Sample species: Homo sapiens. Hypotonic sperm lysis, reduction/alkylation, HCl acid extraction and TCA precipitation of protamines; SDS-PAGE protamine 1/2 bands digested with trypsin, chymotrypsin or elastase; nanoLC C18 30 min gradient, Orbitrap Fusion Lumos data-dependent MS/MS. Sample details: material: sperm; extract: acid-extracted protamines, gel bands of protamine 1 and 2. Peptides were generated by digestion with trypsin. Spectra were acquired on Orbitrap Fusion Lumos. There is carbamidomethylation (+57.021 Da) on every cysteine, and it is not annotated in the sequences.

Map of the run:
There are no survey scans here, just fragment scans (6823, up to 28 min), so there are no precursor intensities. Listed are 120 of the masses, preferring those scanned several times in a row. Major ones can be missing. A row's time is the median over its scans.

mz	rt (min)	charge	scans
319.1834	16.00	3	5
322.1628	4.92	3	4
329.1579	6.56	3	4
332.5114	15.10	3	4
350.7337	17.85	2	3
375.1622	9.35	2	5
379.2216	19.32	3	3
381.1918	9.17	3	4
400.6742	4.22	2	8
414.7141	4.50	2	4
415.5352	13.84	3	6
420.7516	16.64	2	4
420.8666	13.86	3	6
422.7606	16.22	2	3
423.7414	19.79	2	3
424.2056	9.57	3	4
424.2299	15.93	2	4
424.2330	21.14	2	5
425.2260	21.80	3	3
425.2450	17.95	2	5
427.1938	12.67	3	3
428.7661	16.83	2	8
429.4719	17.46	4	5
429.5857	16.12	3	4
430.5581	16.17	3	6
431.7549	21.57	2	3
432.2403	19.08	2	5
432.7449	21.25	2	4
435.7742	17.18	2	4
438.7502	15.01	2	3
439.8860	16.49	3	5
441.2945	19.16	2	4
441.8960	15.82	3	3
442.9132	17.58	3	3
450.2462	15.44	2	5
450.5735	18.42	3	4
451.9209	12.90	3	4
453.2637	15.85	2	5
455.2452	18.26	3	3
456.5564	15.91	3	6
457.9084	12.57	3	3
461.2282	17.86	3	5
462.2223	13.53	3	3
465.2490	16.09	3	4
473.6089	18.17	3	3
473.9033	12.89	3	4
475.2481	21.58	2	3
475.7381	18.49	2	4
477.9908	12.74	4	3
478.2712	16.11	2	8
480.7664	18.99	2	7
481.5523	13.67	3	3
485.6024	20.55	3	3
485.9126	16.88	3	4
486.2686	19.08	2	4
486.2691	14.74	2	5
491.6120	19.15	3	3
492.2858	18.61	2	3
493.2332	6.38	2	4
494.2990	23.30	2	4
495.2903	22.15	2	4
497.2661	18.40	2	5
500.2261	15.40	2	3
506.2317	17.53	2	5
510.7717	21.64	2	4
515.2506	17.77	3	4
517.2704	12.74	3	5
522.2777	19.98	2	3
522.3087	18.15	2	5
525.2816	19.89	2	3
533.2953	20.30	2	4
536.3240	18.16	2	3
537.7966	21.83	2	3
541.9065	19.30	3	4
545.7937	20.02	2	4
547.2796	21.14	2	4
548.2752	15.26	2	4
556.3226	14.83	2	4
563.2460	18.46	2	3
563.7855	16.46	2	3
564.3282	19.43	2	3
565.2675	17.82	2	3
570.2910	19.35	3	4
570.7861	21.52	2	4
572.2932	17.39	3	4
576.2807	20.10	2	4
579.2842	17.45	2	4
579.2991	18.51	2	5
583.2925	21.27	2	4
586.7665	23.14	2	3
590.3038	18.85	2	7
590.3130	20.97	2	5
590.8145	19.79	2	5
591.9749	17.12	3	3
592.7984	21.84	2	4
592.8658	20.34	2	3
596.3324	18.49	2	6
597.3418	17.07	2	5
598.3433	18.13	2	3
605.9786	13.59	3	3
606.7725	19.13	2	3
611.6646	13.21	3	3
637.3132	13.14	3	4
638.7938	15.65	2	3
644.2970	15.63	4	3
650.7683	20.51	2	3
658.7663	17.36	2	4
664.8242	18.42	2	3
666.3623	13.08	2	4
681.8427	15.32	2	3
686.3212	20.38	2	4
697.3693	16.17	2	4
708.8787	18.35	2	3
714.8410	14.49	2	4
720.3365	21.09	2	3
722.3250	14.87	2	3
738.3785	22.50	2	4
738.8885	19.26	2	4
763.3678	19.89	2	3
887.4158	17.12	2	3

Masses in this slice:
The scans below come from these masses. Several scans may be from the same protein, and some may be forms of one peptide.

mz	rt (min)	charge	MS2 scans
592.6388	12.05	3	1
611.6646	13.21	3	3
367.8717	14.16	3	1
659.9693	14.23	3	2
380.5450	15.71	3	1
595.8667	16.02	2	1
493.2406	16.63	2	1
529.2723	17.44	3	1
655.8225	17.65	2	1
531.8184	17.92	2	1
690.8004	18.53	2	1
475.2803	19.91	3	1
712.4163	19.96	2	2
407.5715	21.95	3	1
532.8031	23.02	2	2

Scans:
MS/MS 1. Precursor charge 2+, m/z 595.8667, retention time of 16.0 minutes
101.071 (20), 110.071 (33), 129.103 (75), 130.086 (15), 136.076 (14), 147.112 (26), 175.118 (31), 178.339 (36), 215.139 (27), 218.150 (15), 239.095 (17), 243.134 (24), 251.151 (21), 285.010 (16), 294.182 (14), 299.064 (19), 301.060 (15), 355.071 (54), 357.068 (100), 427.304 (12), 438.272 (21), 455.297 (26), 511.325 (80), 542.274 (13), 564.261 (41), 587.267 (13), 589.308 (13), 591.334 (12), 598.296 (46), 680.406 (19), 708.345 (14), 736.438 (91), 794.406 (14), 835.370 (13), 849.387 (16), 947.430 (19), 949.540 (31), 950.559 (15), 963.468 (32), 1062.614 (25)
Identified fragments: 147.112 y1; 218.150 y2; 511.325 y5; 736.438 y7; 949.540 y9; 1062.614 y10; 455.297 b4; 680.406 b6; 129.103 y1-H2O; 130.086 y1-NH3; 438.272 b4-NH3; 427.304 a4; 294.182 int PPV; 101.071 immonium Q
Match: KLNVPQPPVAK
Confidence in the match: 99%
Runners-up: -

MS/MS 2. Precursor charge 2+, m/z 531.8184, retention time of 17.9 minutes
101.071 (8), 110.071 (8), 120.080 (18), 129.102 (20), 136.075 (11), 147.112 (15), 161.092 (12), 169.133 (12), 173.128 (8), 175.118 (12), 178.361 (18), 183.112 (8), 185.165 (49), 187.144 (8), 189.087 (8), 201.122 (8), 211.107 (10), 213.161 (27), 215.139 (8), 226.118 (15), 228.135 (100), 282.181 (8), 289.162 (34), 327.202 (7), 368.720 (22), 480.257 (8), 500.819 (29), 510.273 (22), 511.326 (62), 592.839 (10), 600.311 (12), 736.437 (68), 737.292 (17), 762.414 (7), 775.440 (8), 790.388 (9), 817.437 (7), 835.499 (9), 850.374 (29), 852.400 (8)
Compared with scan 1, this peptide measures about 128.10 Da lighter. The peaks in common include that scan's y1, y5 and y7. Moved by the same mass: that scan's b4 to 327.202 (b3 here).
Identified fragments: 147.112 y1; 511.326 y5; 736.437 y7; 368.720 y7++; 835.499 y8; 228.135 b2; 327.202 b3; 129.102 y1-H2O; 201.122 y2-NH3; 211.107 b2-NH3; 101.071 immonium Q
Match: LNVPQPPVAK
Confidence in the match: 90%
Runners-up: -

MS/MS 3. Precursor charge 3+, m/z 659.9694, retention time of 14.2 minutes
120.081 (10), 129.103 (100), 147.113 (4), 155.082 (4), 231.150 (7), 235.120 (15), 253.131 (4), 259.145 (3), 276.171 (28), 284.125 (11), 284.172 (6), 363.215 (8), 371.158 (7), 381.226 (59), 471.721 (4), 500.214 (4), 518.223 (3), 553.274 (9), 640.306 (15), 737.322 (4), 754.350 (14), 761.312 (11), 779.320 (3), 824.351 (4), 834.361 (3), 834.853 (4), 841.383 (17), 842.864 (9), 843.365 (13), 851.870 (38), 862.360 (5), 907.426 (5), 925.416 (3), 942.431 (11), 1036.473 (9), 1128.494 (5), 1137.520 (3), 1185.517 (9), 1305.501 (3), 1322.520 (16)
Identified fragments: 147.113 y1; 284.172 y2; 381.226 y3; 553.274 y5; 640.306 y6; 754.350 y7; 841.383 y8; 942.431 y9; 471.721 y9++; 1128.494 y11; 1185.517 y12; 851.870 y17++; 276.171 b2; 907.426 b9; 1036.473 b10; 1137.520 b11; 129.103 y1-H2O; 363.215 y3-H2O; 737.322 y7-NH3; 824.351 y8-NH3; 842.864 y17-H2O++; 843.365 y17-NH3++; 259.145 b2-NH3; 155.082 int PG; 235.120 int PH; 284.125 int PGE; 371.158 int PGES; 518.223 int PGESF; 120.081 immonium F
Match: FKPGESFGGETSNSGDPHK
Confidence in the match: 99%
Runners-up: -

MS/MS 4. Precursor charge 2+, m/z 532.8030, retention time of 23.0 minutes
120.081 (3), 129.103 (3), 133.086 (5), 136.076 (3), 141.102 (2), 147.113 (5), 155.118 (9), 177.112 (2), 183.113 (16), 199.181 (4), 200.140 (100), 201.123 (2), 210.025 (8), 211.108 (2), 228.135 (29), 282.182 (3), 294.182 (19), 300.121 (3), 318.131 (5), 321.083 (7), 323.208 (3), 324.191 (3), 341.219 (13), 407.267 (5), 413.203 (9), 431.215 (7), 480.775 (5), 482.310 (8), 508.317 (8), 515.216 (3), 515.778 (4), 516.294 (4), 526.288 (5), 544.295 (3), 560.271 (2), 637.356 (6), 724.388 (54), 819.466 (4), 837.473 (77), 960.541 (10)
Identified fragments: 147.113 y1; 294.182 y2; 407.267 y3; 508.317 y4; 637.356 y5; 724.388 y6; 837.473 y7; 228.135 b2; 341.219 b3; 129.103 y1-H2O; 819.466 y7-H2O; 211.108 b2-NH3; 323.208 b3-H2O; 324.191 b3-NH3; 200.140 a2; 183.113 int LS-H2O; 201.123 int LS; 300.121 int SET-H2O; 318.131 int SET; 431.215 int LSET; 120.081 immonium F
Match: NLLSETIFK
Confidence in the match: 99%
Runners-up: -

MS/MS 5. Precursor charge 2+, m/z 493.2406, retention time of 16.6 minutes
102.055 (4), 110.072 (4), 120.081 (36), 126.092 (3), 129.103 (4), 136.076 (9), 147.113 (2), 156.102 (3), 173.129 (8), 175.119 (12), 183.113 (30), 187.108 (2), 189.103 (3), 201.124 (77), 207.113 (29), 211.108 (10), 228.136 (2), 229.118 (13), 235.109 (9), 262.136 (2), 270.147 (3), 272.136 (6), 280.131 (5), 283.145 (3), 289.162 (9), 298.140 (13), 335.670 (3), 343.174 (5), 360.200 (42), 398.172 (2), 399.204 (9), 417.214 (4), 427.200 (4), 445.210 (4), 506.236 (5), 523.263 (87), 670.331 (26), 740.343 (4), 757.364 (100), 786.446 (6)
Identified fragments: 175.119 y1; 289.162 y2; 360.200 y3; 523.263 y4; 262.136 y4++; 670.331 y5; 335.670 y5++; 757.364 y6; 229.118 b2; 272.136 y2-NH3; 343.174 y3-NH3; 506.236 y4-NH3; 740.343 y6-NH3; 211.108 b2-H2O; 298.140 b3-H2O; 445.210 b4-H2O; 102.055 a1; 201.124 a2; 187.108 int VS; 207.113 int SF-CO; 235.109 int SF; 398.172 int SFY; 120.081 immonium F; 136.076 immonium Y
Match: EVSFYANR
Confidence in the match: 99%
Runners-up: -

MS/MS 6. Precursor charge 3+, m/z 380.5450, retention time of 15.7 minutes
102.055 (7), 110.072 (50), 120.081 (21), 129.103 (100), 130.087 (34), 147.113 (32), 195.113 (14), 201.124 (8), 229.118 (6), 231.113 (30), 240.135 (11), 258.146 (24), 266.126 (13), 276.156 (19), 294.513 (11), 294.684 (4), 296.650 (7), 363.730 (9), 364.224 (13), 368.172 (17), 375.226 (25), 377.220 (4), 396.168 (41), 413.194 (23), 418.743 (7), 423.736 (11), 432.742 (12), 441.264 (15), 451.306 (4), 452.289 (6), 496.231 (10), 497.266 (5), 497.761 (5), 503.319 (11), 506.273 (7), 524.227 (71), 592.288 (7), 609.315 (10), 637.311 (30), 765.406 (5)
Identified fragments: 147.113 y1; 276.156 y2; 375.226 y3; 503.319 y4; 441.264 y7++; 294.513 y7+++; 396.168 b3; 524.227 b4; 637.311 b5; 765.406 b6; 432.742 b7++; 497.266 b8++; 129.103 y1-H2O; 130.087 y1-NH3; 258.146 y2-H2O; 363.730 y6-H2O++; 364.224 y6-NH3++; 423.736 b7-H2O++; 231.113 a2; 368.172 a3; 496.231 a4; 609.315 a5; 201.124 int VE-CO; 229.118 int VE; 266.126 int HQ; 413.194 int FHQ; 102.055 immonium E; 110.072 immonium H; 120.081 immonium F
Match: [Gln->pyro-Glu]-QFHQIKVEK
Confidence in the match: 99%
Runners-up: -

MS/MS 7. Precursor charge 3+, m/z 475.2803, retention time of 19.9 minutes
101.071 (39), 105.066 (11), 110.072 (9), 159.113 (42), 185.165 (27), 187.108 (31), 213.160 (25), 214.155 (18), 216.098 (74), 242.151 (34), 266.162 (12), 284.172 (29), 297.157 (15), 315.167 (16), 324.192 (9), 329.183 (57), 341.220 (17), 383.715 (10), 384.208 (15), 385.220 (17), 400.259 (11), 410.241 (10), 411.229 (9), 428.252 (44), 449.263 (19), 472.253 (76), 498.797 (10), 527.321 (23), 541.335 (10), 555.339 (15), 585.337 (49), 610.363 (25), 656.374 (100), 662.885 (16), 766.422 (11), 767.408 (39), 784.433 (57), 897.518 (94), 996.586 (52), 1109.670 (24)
Identified fragments: 284.172 y2; 385.220 y3; 472.253 y4; 585.337 y5; 656.374 y6; 784.433 y7; 897.518 y8; 449.263 y8++; 996.586 y9; 498.797 y9++; 1109.670 y10; 555.339 y10++; 662.885 y12++; 187.108 b2; 315.167 b3; 428.252 b4; 527.321 b5; 266.162 y2-H2O; 766.422 y7-H2O; 767.408 y7-NH3; 383.715 y7-H2O++; 384.208 y7-NH3++; 610.363 y11-H2O++; 297.157 b3-H2O; 410.241 b4-H2O; 411.229 b4-NH3; 159.113 a2; 400.259 a4; 185.165 int LV-CO; 213.160 int LV; 214.155 int QL-CO; 216.098 int SQ; 242.151 int QL; 329.183 int SQL; 341.220 int QLV; 101.071 immonium Q; 110.072 immonium H
Match: VSQLVLQAISTHK
Confidence in the match: 99%
Runners-up: -

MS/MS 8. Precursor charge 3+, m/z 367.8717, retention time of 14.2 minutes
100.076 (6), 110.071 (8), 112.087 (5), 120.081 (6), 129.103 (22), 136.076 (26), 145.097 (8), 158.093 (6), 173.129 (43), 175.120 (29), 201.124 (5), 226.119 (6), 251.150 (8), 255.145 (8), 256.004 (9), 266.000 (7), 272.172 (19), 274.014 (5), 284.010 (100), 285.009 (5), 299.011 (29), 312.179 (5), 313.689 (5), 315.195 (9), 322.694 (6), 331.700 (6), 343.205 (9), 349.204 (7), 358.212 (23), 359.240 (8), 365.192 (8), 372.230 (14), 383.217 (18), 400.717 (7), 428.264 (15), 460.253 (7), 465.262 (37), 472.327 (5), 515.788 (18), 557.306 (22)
Identified fragments: 175.120 y1; 359.240 y3; 472.327 y4; 372.230 y6++; 465.262 y8++; 515.788 y9++; 158.093 y1-NH3; 226.119 b3-H2O; 145.097 a2; 112.087 immonium R-NH3
Match: ATADRDILAR
Confidence in the match: 99%
Runners-up: -

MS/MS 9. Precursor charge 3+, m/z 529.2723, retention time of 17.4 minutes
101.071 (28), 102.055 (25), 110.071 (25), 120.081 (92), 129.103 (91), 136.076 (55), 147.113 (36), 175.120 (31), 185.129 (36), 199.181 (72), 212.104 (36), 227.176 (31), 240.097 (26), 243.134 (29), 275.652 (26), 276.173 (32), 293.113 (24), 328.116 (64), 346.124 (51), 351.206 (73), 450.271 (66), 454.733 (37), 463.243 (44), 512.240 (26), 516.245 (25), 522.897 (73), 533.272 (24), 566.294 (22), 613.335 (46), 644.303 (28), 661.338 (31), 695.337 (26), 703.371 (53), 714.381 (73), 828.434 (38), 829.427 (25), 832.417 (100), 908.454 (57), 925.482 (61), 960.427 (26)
Identified fragments: 147.113 y1; 351.206 y3; 450.271 y4; 613.335 y5; 714.381 y6; 828.434 y7; 925.482 y8; 463.243 y8++; 276.173 b2; 533.272 b4; 661.338 b5; 129.103 y1-H2O; 908.454 y8-NH3; 454.733 y8-NH3++; 516.245 b4-NH3; 644.303 b5-NH3; 212.104 int PN; 101.071 immonium Q; 102.055 immonium E; 120.081 immonium F; 136.076 immonium Y
Match: FKEQQPNTYVGFK
Confidence in the match: 99%
Runners-up: -

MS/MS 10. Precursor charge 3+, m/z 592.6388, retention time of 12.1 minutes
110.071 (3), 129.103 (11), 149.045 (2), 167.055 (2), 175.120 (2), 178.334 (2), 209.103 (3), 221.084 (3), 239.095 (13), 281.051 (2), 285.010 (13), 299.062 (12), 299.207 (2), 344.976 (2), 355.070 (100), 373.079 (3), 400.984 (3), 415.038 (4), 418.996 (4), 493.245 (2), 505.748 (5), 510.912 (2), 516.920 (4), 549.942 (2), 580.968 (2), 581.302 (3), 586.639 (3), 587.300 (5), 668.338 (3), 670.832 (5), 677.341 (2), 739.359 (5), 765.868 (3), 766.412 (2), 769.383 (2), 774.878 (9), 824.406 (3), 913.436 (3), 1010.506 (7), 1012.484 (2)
Identified fragments: 175.120 y1; 581.302 y5; 668.338 y6; 769.383 y7; 913.436 y9; 1010.506 y10; 505.748 y10++; 670.832 y13++; 739.359 y14++; 774.878 y15++; 516.920 y15+++; 824.406 y16++; 549.942 y16+++; 299.207 b3; 766.412 b7; 765.868 y15-H2O++; 586.639 prec-H2O+++; 110.071 immonium H
Match: KVAHSDKPGSTSTASFR
Confidence in the match: 99%
Runners-up: -

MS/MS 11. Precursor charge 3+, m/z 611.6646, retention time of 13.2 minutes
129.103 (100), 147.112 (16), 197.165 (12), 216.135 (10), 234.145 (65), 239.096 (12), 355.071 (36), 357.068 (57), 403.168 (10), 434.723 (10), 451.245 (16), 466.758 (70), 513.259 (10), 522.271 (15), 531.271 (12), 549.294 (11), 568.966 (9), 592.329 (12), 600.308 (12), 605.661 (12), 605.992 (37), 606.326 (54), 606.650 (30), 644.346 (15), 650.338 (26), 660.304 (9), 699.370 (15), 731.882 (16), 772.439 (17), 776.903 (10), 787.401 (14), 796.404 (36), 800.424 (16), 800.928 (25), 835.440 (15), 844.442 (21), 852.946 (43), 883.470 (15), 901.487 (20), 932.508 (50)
Identified fragments: 147.112 y1; 234.145 y2; 549.294 y5; 650.338 y6; 932.508 y9; 466.758 y9++; 531.271 y10++; 731.882 y13++; 796.404 y14++; 852.946 y15++; 568.966 y15+++; 644.346 b5; 772.439 b6; 901.487 b7; 451.245 b7++; 592.329 b10++; 800.424 b14++; 129.103 y1-H2O; 216.135 y2-H2O; 522.271 y10-H2O++; 787.401 y14-H2O++; 844.442 y15-NH3++; 883.470 b7-H2O; 605.661 prec-H2O+++; 605.992 prec-NH3+++; 403.168 int LEC; 606.326 prec-NH3+++ M+1; 800.928 b14++ M+1
Match: KLECLKEPGKTSVESK
Confidence in the match: 99%
Runners-up: -

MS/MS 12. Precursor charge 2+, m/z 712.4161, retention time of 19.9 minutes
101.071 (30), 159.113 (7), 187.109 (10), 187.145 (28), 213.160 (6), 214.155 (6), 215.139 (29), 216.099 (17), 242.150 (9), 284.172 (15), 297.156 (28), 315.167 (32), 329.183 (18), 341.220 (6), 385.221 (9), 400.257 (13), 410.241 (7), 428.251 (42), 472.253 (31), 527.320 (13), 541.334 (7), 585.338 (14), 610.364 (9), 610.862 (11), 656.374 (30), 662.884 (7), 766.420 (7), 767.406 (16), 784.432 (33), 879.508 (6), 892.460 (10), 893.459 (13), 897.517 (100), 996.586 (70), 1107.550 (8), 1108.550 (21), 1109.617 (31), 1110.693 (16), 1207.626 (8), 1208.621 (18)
The same neutral mass as scan 7, at another charge and at about the same time. Shared peaks include that scan's y3, y4, y5, y6, y7, y8, y9 and y12++.
Identified fragments: 284.172 y2; 385.221 y3; 472.253 y4; 585.338 y5; 656.374 y6; 784.432 y7; 897.517 y8; 996.586 y9; 662.884 y12++; 187.109 b2; 315.167 b3; 428.251 b4; 527.320 b5; 766.420 y7-H2O; 767.406 y7-NH3; 879.508 y8-H2O; 610.364 y11-H2O++; 297.156 b3-H2O; 410.241 b4-H2O; 159.113 a2; 400.257 a4; 213.160 int LV; 214.155 int QL-CO; 216.099 int SQ; 242.150 int QL; 329.183 int SQL; 341.220 int QLV; 101.071 immonium Q; 610.862 y11-H2O++ M+1
Match: VSQLVLQAISTHK
Confidence in the match: 99%
Runners-up: -

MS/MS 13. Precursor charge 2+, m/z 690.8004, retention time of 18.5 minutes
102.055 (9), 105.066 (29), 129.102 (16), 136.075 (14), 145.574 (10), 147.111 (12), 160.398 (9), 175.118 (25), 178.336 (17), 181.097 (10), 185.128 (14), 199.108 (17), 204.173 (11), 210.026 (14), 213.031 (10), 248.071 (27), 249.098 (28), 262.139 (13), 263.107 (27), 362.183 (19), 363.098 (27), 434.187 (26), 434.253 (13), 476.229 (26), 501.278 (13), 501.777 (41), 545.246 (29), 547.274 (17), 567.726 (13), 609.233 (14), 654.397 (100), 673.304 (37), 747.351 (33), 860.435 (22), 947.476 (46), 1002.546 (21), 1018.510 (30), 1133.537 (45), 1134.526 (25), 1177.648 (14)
Identified fragments: 147.111 y1; 262.139 y2; 434.187 y4; 547.274 y5; 747.351 y7; 860.435 y8; 947.476 y9; 1018.510 y10; 1133.537 y11; 248.071 b2; 363.098 b3; 129.102 y1-H2O; 102.055 immonium E
Match: SCDASLAELGDDK
Confidence in the match: 99%
Runners-up: -

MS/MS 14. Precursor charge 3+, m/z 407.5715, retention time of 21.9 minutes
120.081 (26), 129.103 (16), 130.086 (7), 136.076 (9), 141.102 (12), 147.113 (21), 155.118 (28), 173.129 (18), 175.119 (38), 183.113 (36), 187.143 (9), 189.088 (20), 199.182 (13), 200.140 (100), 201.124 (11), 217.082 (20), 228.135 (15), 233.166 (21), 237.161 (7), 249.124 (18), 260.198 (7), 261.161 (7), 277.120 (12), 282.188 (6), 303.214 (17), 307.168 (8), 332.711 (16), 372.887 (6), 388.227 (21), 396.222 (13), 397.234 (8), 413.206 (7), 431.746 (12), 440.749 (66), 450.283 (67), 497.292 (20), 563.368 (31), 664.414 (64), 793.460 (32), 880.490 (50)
Against scan 4, this peptide measures about 156.10 Da heavier. The peaks in common include that scan's b2. Shifted by that mass: that scan's y1 to 303.214 (y2 here), y2 to 450.283 (y3 here), y3 to 563.368 (y4 here), y4 to 664.414 (y5 here), y5 to 793.460 (y6 here).
Identified fragments: 175.119 y1; 303.214 y2; 450.283 y3; 563.368 y4; 282.188 y4++; 664.414 y5; 332.711 y5++; 793.460 y6; 397.234 y6++; 880.490 y7; 440.749 y7++; 497.292 y8++; 228.135 b2; 388.227 y6-H2O++; 431.746 y7-H2O++; 200.140 a2; 173.129 int LS-CO; 183.113 int LS-H2O; 189.088 int SE-CO; 201.124 int LS; 217.082 int SE; 233.166 int IF-CO; 261.161 int IF; 120.081 immonium F
Match: NLLSETIFKR
Confidence in the match: 99%
Runners-up: -

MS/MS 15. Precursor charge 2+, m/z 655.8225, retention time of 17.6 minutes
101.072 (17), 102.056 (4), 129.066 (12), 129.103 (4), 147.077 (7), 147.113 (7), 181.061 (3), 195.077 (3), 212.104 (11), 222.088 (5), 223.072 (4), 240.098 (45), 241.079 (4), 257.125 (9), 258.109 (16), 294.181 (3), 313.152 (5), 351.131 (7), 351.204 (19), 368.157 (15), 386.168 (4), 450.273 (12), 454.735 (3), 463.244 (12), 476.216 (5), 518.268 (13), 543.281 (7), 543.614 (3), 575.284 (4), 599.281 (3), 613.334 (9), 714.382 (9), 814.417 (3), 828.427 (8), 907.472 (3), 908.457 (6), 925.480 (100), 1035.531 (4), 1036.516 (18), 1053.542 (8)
Compared with scan 9, the neutral mass is about 275.16 Da lighter. Recurring here: that scan's y1, y3, y4, y5, y6, y7, y8 and y8++. Moved by the same mass: that scan's b4 to 258.109 (b2 here), b5 to 386.168 (b3 here).
Identified fragments: 147.113 y1; 294.181 y2; 351.204 y3; 450.273 y4; 613.334 y5; 714.382 y6; 828.427 y7; 925.480 y8; 463.244 y8++; 1053.542 y9; 258.109 b2; 386.168 b3; 129.103 y1-H2O; 907.472 y8-H2O; 908.457 y8-NH3; 454.735 y8-NH3++; 1035.531 y9-H2O; 1036.516 y9-NH3; 518.268 y9-H2O++; 240.098 b2-H2O; 368.157 b3-H2O; 102.056 a1; 212.104 int PN; 257.125 int QQ; 313.152 int PNT; 476.216 int PNTY; 575.284 int PNTYV; 101.072 immonium Q
Match: EQQPNTYVGFK
Confidence in the match: 99%
Runners-up: -

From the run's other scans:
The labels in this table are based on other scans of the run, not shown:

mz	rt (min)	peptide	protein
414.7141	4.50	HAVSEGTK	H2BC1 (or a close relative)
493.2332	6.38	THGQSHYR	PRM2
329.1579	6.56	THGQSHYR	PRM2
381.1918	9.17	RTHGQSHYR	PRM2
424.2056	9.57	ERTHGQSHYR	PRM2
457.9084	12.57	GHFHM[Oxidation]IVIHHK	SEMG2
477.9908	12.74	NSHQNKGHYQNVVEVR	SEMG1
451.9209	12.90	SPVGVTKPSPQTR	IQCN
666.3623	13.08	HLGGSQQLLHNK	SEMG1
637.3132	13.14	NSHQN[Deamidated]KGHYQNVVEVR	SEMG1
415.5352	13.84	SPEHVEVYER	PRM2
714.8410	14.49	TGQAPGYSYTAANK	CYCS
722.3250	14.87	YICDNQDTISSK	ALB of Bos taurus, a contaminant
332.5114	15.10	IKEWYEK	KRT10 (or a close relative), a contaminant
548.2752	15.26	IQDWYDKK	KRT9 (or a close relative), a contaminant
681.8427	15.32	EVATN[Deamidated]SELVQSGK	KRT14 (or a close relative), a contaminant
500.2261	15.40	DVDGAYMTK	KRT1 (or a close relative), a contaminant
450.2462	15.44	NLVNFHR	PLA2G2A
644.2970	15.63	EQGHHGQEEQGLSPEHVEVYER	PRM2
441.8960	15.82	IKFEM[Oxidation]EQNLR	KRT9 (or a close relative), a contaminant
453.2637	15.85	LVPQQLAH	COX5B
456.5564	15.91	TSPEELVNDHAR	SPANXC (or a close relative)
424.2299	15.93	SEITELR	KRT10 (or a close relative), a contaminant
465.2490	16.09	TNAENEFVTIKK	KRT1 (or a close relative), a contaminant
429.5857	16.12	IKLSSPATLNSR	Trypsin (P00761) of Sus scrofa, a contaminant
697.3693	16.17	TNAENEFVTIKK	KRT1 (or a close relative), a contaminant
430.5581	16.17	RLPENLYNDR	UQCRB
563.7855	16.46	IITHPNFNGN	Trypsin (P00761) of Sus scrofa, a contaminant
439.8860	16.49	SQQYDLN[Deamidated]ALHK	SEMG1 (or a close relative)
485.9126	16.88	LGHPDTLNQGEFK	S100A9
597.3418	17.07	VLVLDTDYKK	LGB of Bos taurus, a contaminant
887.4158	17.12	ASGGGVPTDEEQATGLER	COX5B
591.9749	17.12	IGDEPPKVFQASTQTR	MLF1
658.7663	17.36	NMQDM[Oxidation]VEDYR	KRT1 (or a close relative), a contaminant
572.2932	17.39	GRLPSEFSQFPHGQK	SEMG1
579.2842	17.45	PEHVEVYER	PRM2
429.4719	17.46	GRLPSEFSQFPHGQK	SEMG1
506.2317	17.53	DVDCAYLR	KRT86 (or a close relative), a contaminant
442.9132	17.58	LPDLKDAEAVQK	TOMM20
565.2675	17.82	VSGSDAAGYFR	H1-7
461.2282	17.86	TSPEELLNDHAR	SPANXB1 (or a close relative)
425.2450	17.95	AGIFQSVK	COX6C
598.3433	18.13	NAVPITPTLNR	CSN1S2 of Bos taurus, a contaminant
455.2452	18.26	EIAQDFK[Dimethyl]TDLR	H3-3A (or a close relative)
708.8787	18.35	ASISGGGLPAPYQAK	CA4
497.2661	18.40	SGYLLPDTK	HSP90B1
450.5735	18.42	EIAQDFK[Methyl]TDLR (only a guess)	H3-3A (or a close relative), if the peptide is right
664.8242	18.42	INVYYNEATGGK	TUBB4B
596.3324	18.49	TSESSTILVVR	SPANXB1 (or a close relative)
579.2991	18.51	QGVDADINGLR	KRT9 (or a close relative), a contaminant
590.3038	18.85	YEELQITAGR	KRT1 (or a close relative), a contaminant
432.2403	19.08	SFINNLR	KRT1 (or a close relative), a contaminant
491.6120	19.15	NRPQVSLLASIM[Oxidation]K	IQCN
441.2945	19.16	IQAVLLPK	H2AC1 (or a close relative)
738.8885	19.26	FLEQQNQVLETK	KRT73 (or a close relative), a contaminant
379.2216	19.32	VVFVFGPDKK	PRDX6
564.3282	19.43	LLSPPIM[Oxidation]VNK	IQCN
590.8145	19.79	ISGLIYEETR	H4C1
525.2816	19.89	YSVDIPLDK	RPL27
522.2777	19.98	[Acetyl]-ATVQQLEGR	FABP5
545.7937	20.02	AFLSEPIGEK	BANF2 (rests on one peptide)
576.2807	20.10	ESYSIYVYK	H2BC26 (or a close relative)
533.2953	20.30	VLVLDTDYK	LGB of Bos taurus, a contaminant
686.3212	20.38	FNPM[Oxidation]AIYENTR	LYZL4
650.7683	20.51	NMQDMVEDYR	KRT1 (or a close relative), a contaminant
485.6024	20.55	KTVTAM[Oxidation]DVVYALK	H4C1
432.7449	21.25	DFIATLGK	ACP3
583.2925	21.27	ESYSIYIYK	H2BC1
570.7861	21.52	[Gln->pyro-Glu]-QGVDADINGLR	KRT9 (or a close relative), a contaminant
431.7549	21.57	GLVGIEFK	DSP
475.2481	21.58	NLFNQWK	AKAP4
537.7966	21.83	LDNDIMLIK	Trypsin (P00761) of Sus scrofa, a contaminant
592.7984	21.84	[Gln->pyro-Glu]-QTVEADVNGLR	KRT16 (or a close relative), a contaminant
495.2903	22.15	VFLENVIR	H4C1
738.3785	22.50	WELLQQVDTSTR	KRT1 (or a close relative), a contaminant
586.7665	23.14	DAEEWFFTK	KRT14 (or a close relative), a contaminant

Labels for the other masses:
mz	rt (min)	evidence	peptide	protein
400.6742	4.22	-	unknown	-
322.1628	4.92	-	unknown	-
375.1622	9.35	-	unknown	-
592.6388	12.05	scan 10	KVAHSDKPGSTSTASFR	VAPA
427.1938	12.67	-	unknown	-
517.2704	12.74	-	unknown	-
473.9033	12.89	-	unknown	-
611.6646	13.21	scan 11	KLECLKEPGKTSVESK	CABYR
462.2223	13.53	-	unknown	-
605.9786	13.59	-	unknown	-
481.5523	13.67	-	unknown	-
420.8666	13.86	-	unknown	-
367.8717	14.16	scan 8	ATADRDILAR	EFCAB6
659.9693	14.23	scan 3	FKPGESFGGETSNSGDPHK	AKAP3
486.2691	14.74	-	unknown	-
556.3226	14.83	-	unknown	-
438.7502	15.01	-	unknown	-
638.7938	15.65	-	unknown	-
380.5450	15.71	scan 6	[Gln->pyro-Glu]-QFHQIKVEK	CABYR
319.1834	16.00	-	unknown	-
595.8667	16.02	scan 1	KLNVPQPPVAK	CCDC200
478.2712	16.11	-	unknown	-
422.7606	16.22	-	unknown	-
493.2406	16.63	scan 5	EVSFYANR	AKAP3
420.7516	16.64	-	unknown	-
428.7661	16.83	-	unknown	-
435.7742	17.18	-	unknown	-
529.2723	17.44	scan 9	FKEQQPNTYVGFK	HMGB4
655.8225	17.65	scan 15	EQQPNTYVGFK	HMGB4
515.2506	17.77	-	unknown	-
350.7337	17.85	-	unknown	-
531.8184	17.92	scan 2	LNVPQPPVAK	CCDC200
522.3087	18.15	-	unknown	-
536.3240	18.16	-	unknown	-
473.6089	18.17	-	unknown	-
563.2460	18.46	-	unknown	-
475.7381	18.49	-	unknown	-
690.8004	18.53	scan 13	SCDASLAELGDDK	AKAP3
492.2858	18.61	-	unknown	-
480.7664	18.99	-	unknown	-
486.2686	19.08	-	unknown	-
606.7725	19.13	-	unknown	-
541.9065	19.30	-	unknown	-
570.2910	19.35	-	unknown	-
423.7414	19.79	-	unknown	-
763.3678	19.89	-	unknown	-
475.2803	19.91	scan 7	VSQLVLQAISTHK	H1-7
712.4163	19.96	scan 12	VSQLVLQAISTHK	H1-7
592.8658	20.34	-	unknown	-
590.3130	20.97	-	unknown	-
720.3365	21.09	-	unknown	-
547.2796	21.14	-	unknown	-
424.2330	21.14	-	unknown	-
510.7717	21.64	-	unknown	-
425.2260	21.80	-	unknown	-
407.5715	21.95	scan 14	NLLSETIFKR	AKAP3
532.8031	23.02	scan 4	NLLSETIFK	AKAP3
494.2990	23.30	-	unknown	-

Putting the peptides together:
- Scans 1 and 2: 2 peptides of Coiled-coil domain-containing protein 200 (CCDC200, A0A1B0GVQ3). These scans cover residues 56-66 of its 168 residues.
- Scans 3, 4, 5, 13 and 14: 5 peptides of A-kinase anchor protein 3 (AKAP3, O75969). These scans cover residues 61-79, 123-130, 600-609 and 687-699 of its 853 residues.
- Scans 6 and 11: 2 peptides of Calcium-binding tyrosine phosphorylation-regulated protein (CABYR, O75952). These scans cover residues 61-69 and 79-94 of its 493 residues.
- Scans 9 and 15: 2 peptides of High mobility group protein B4 (HMGB4, Q8WW32). These scans cover residues 27-39 of its 186 residues.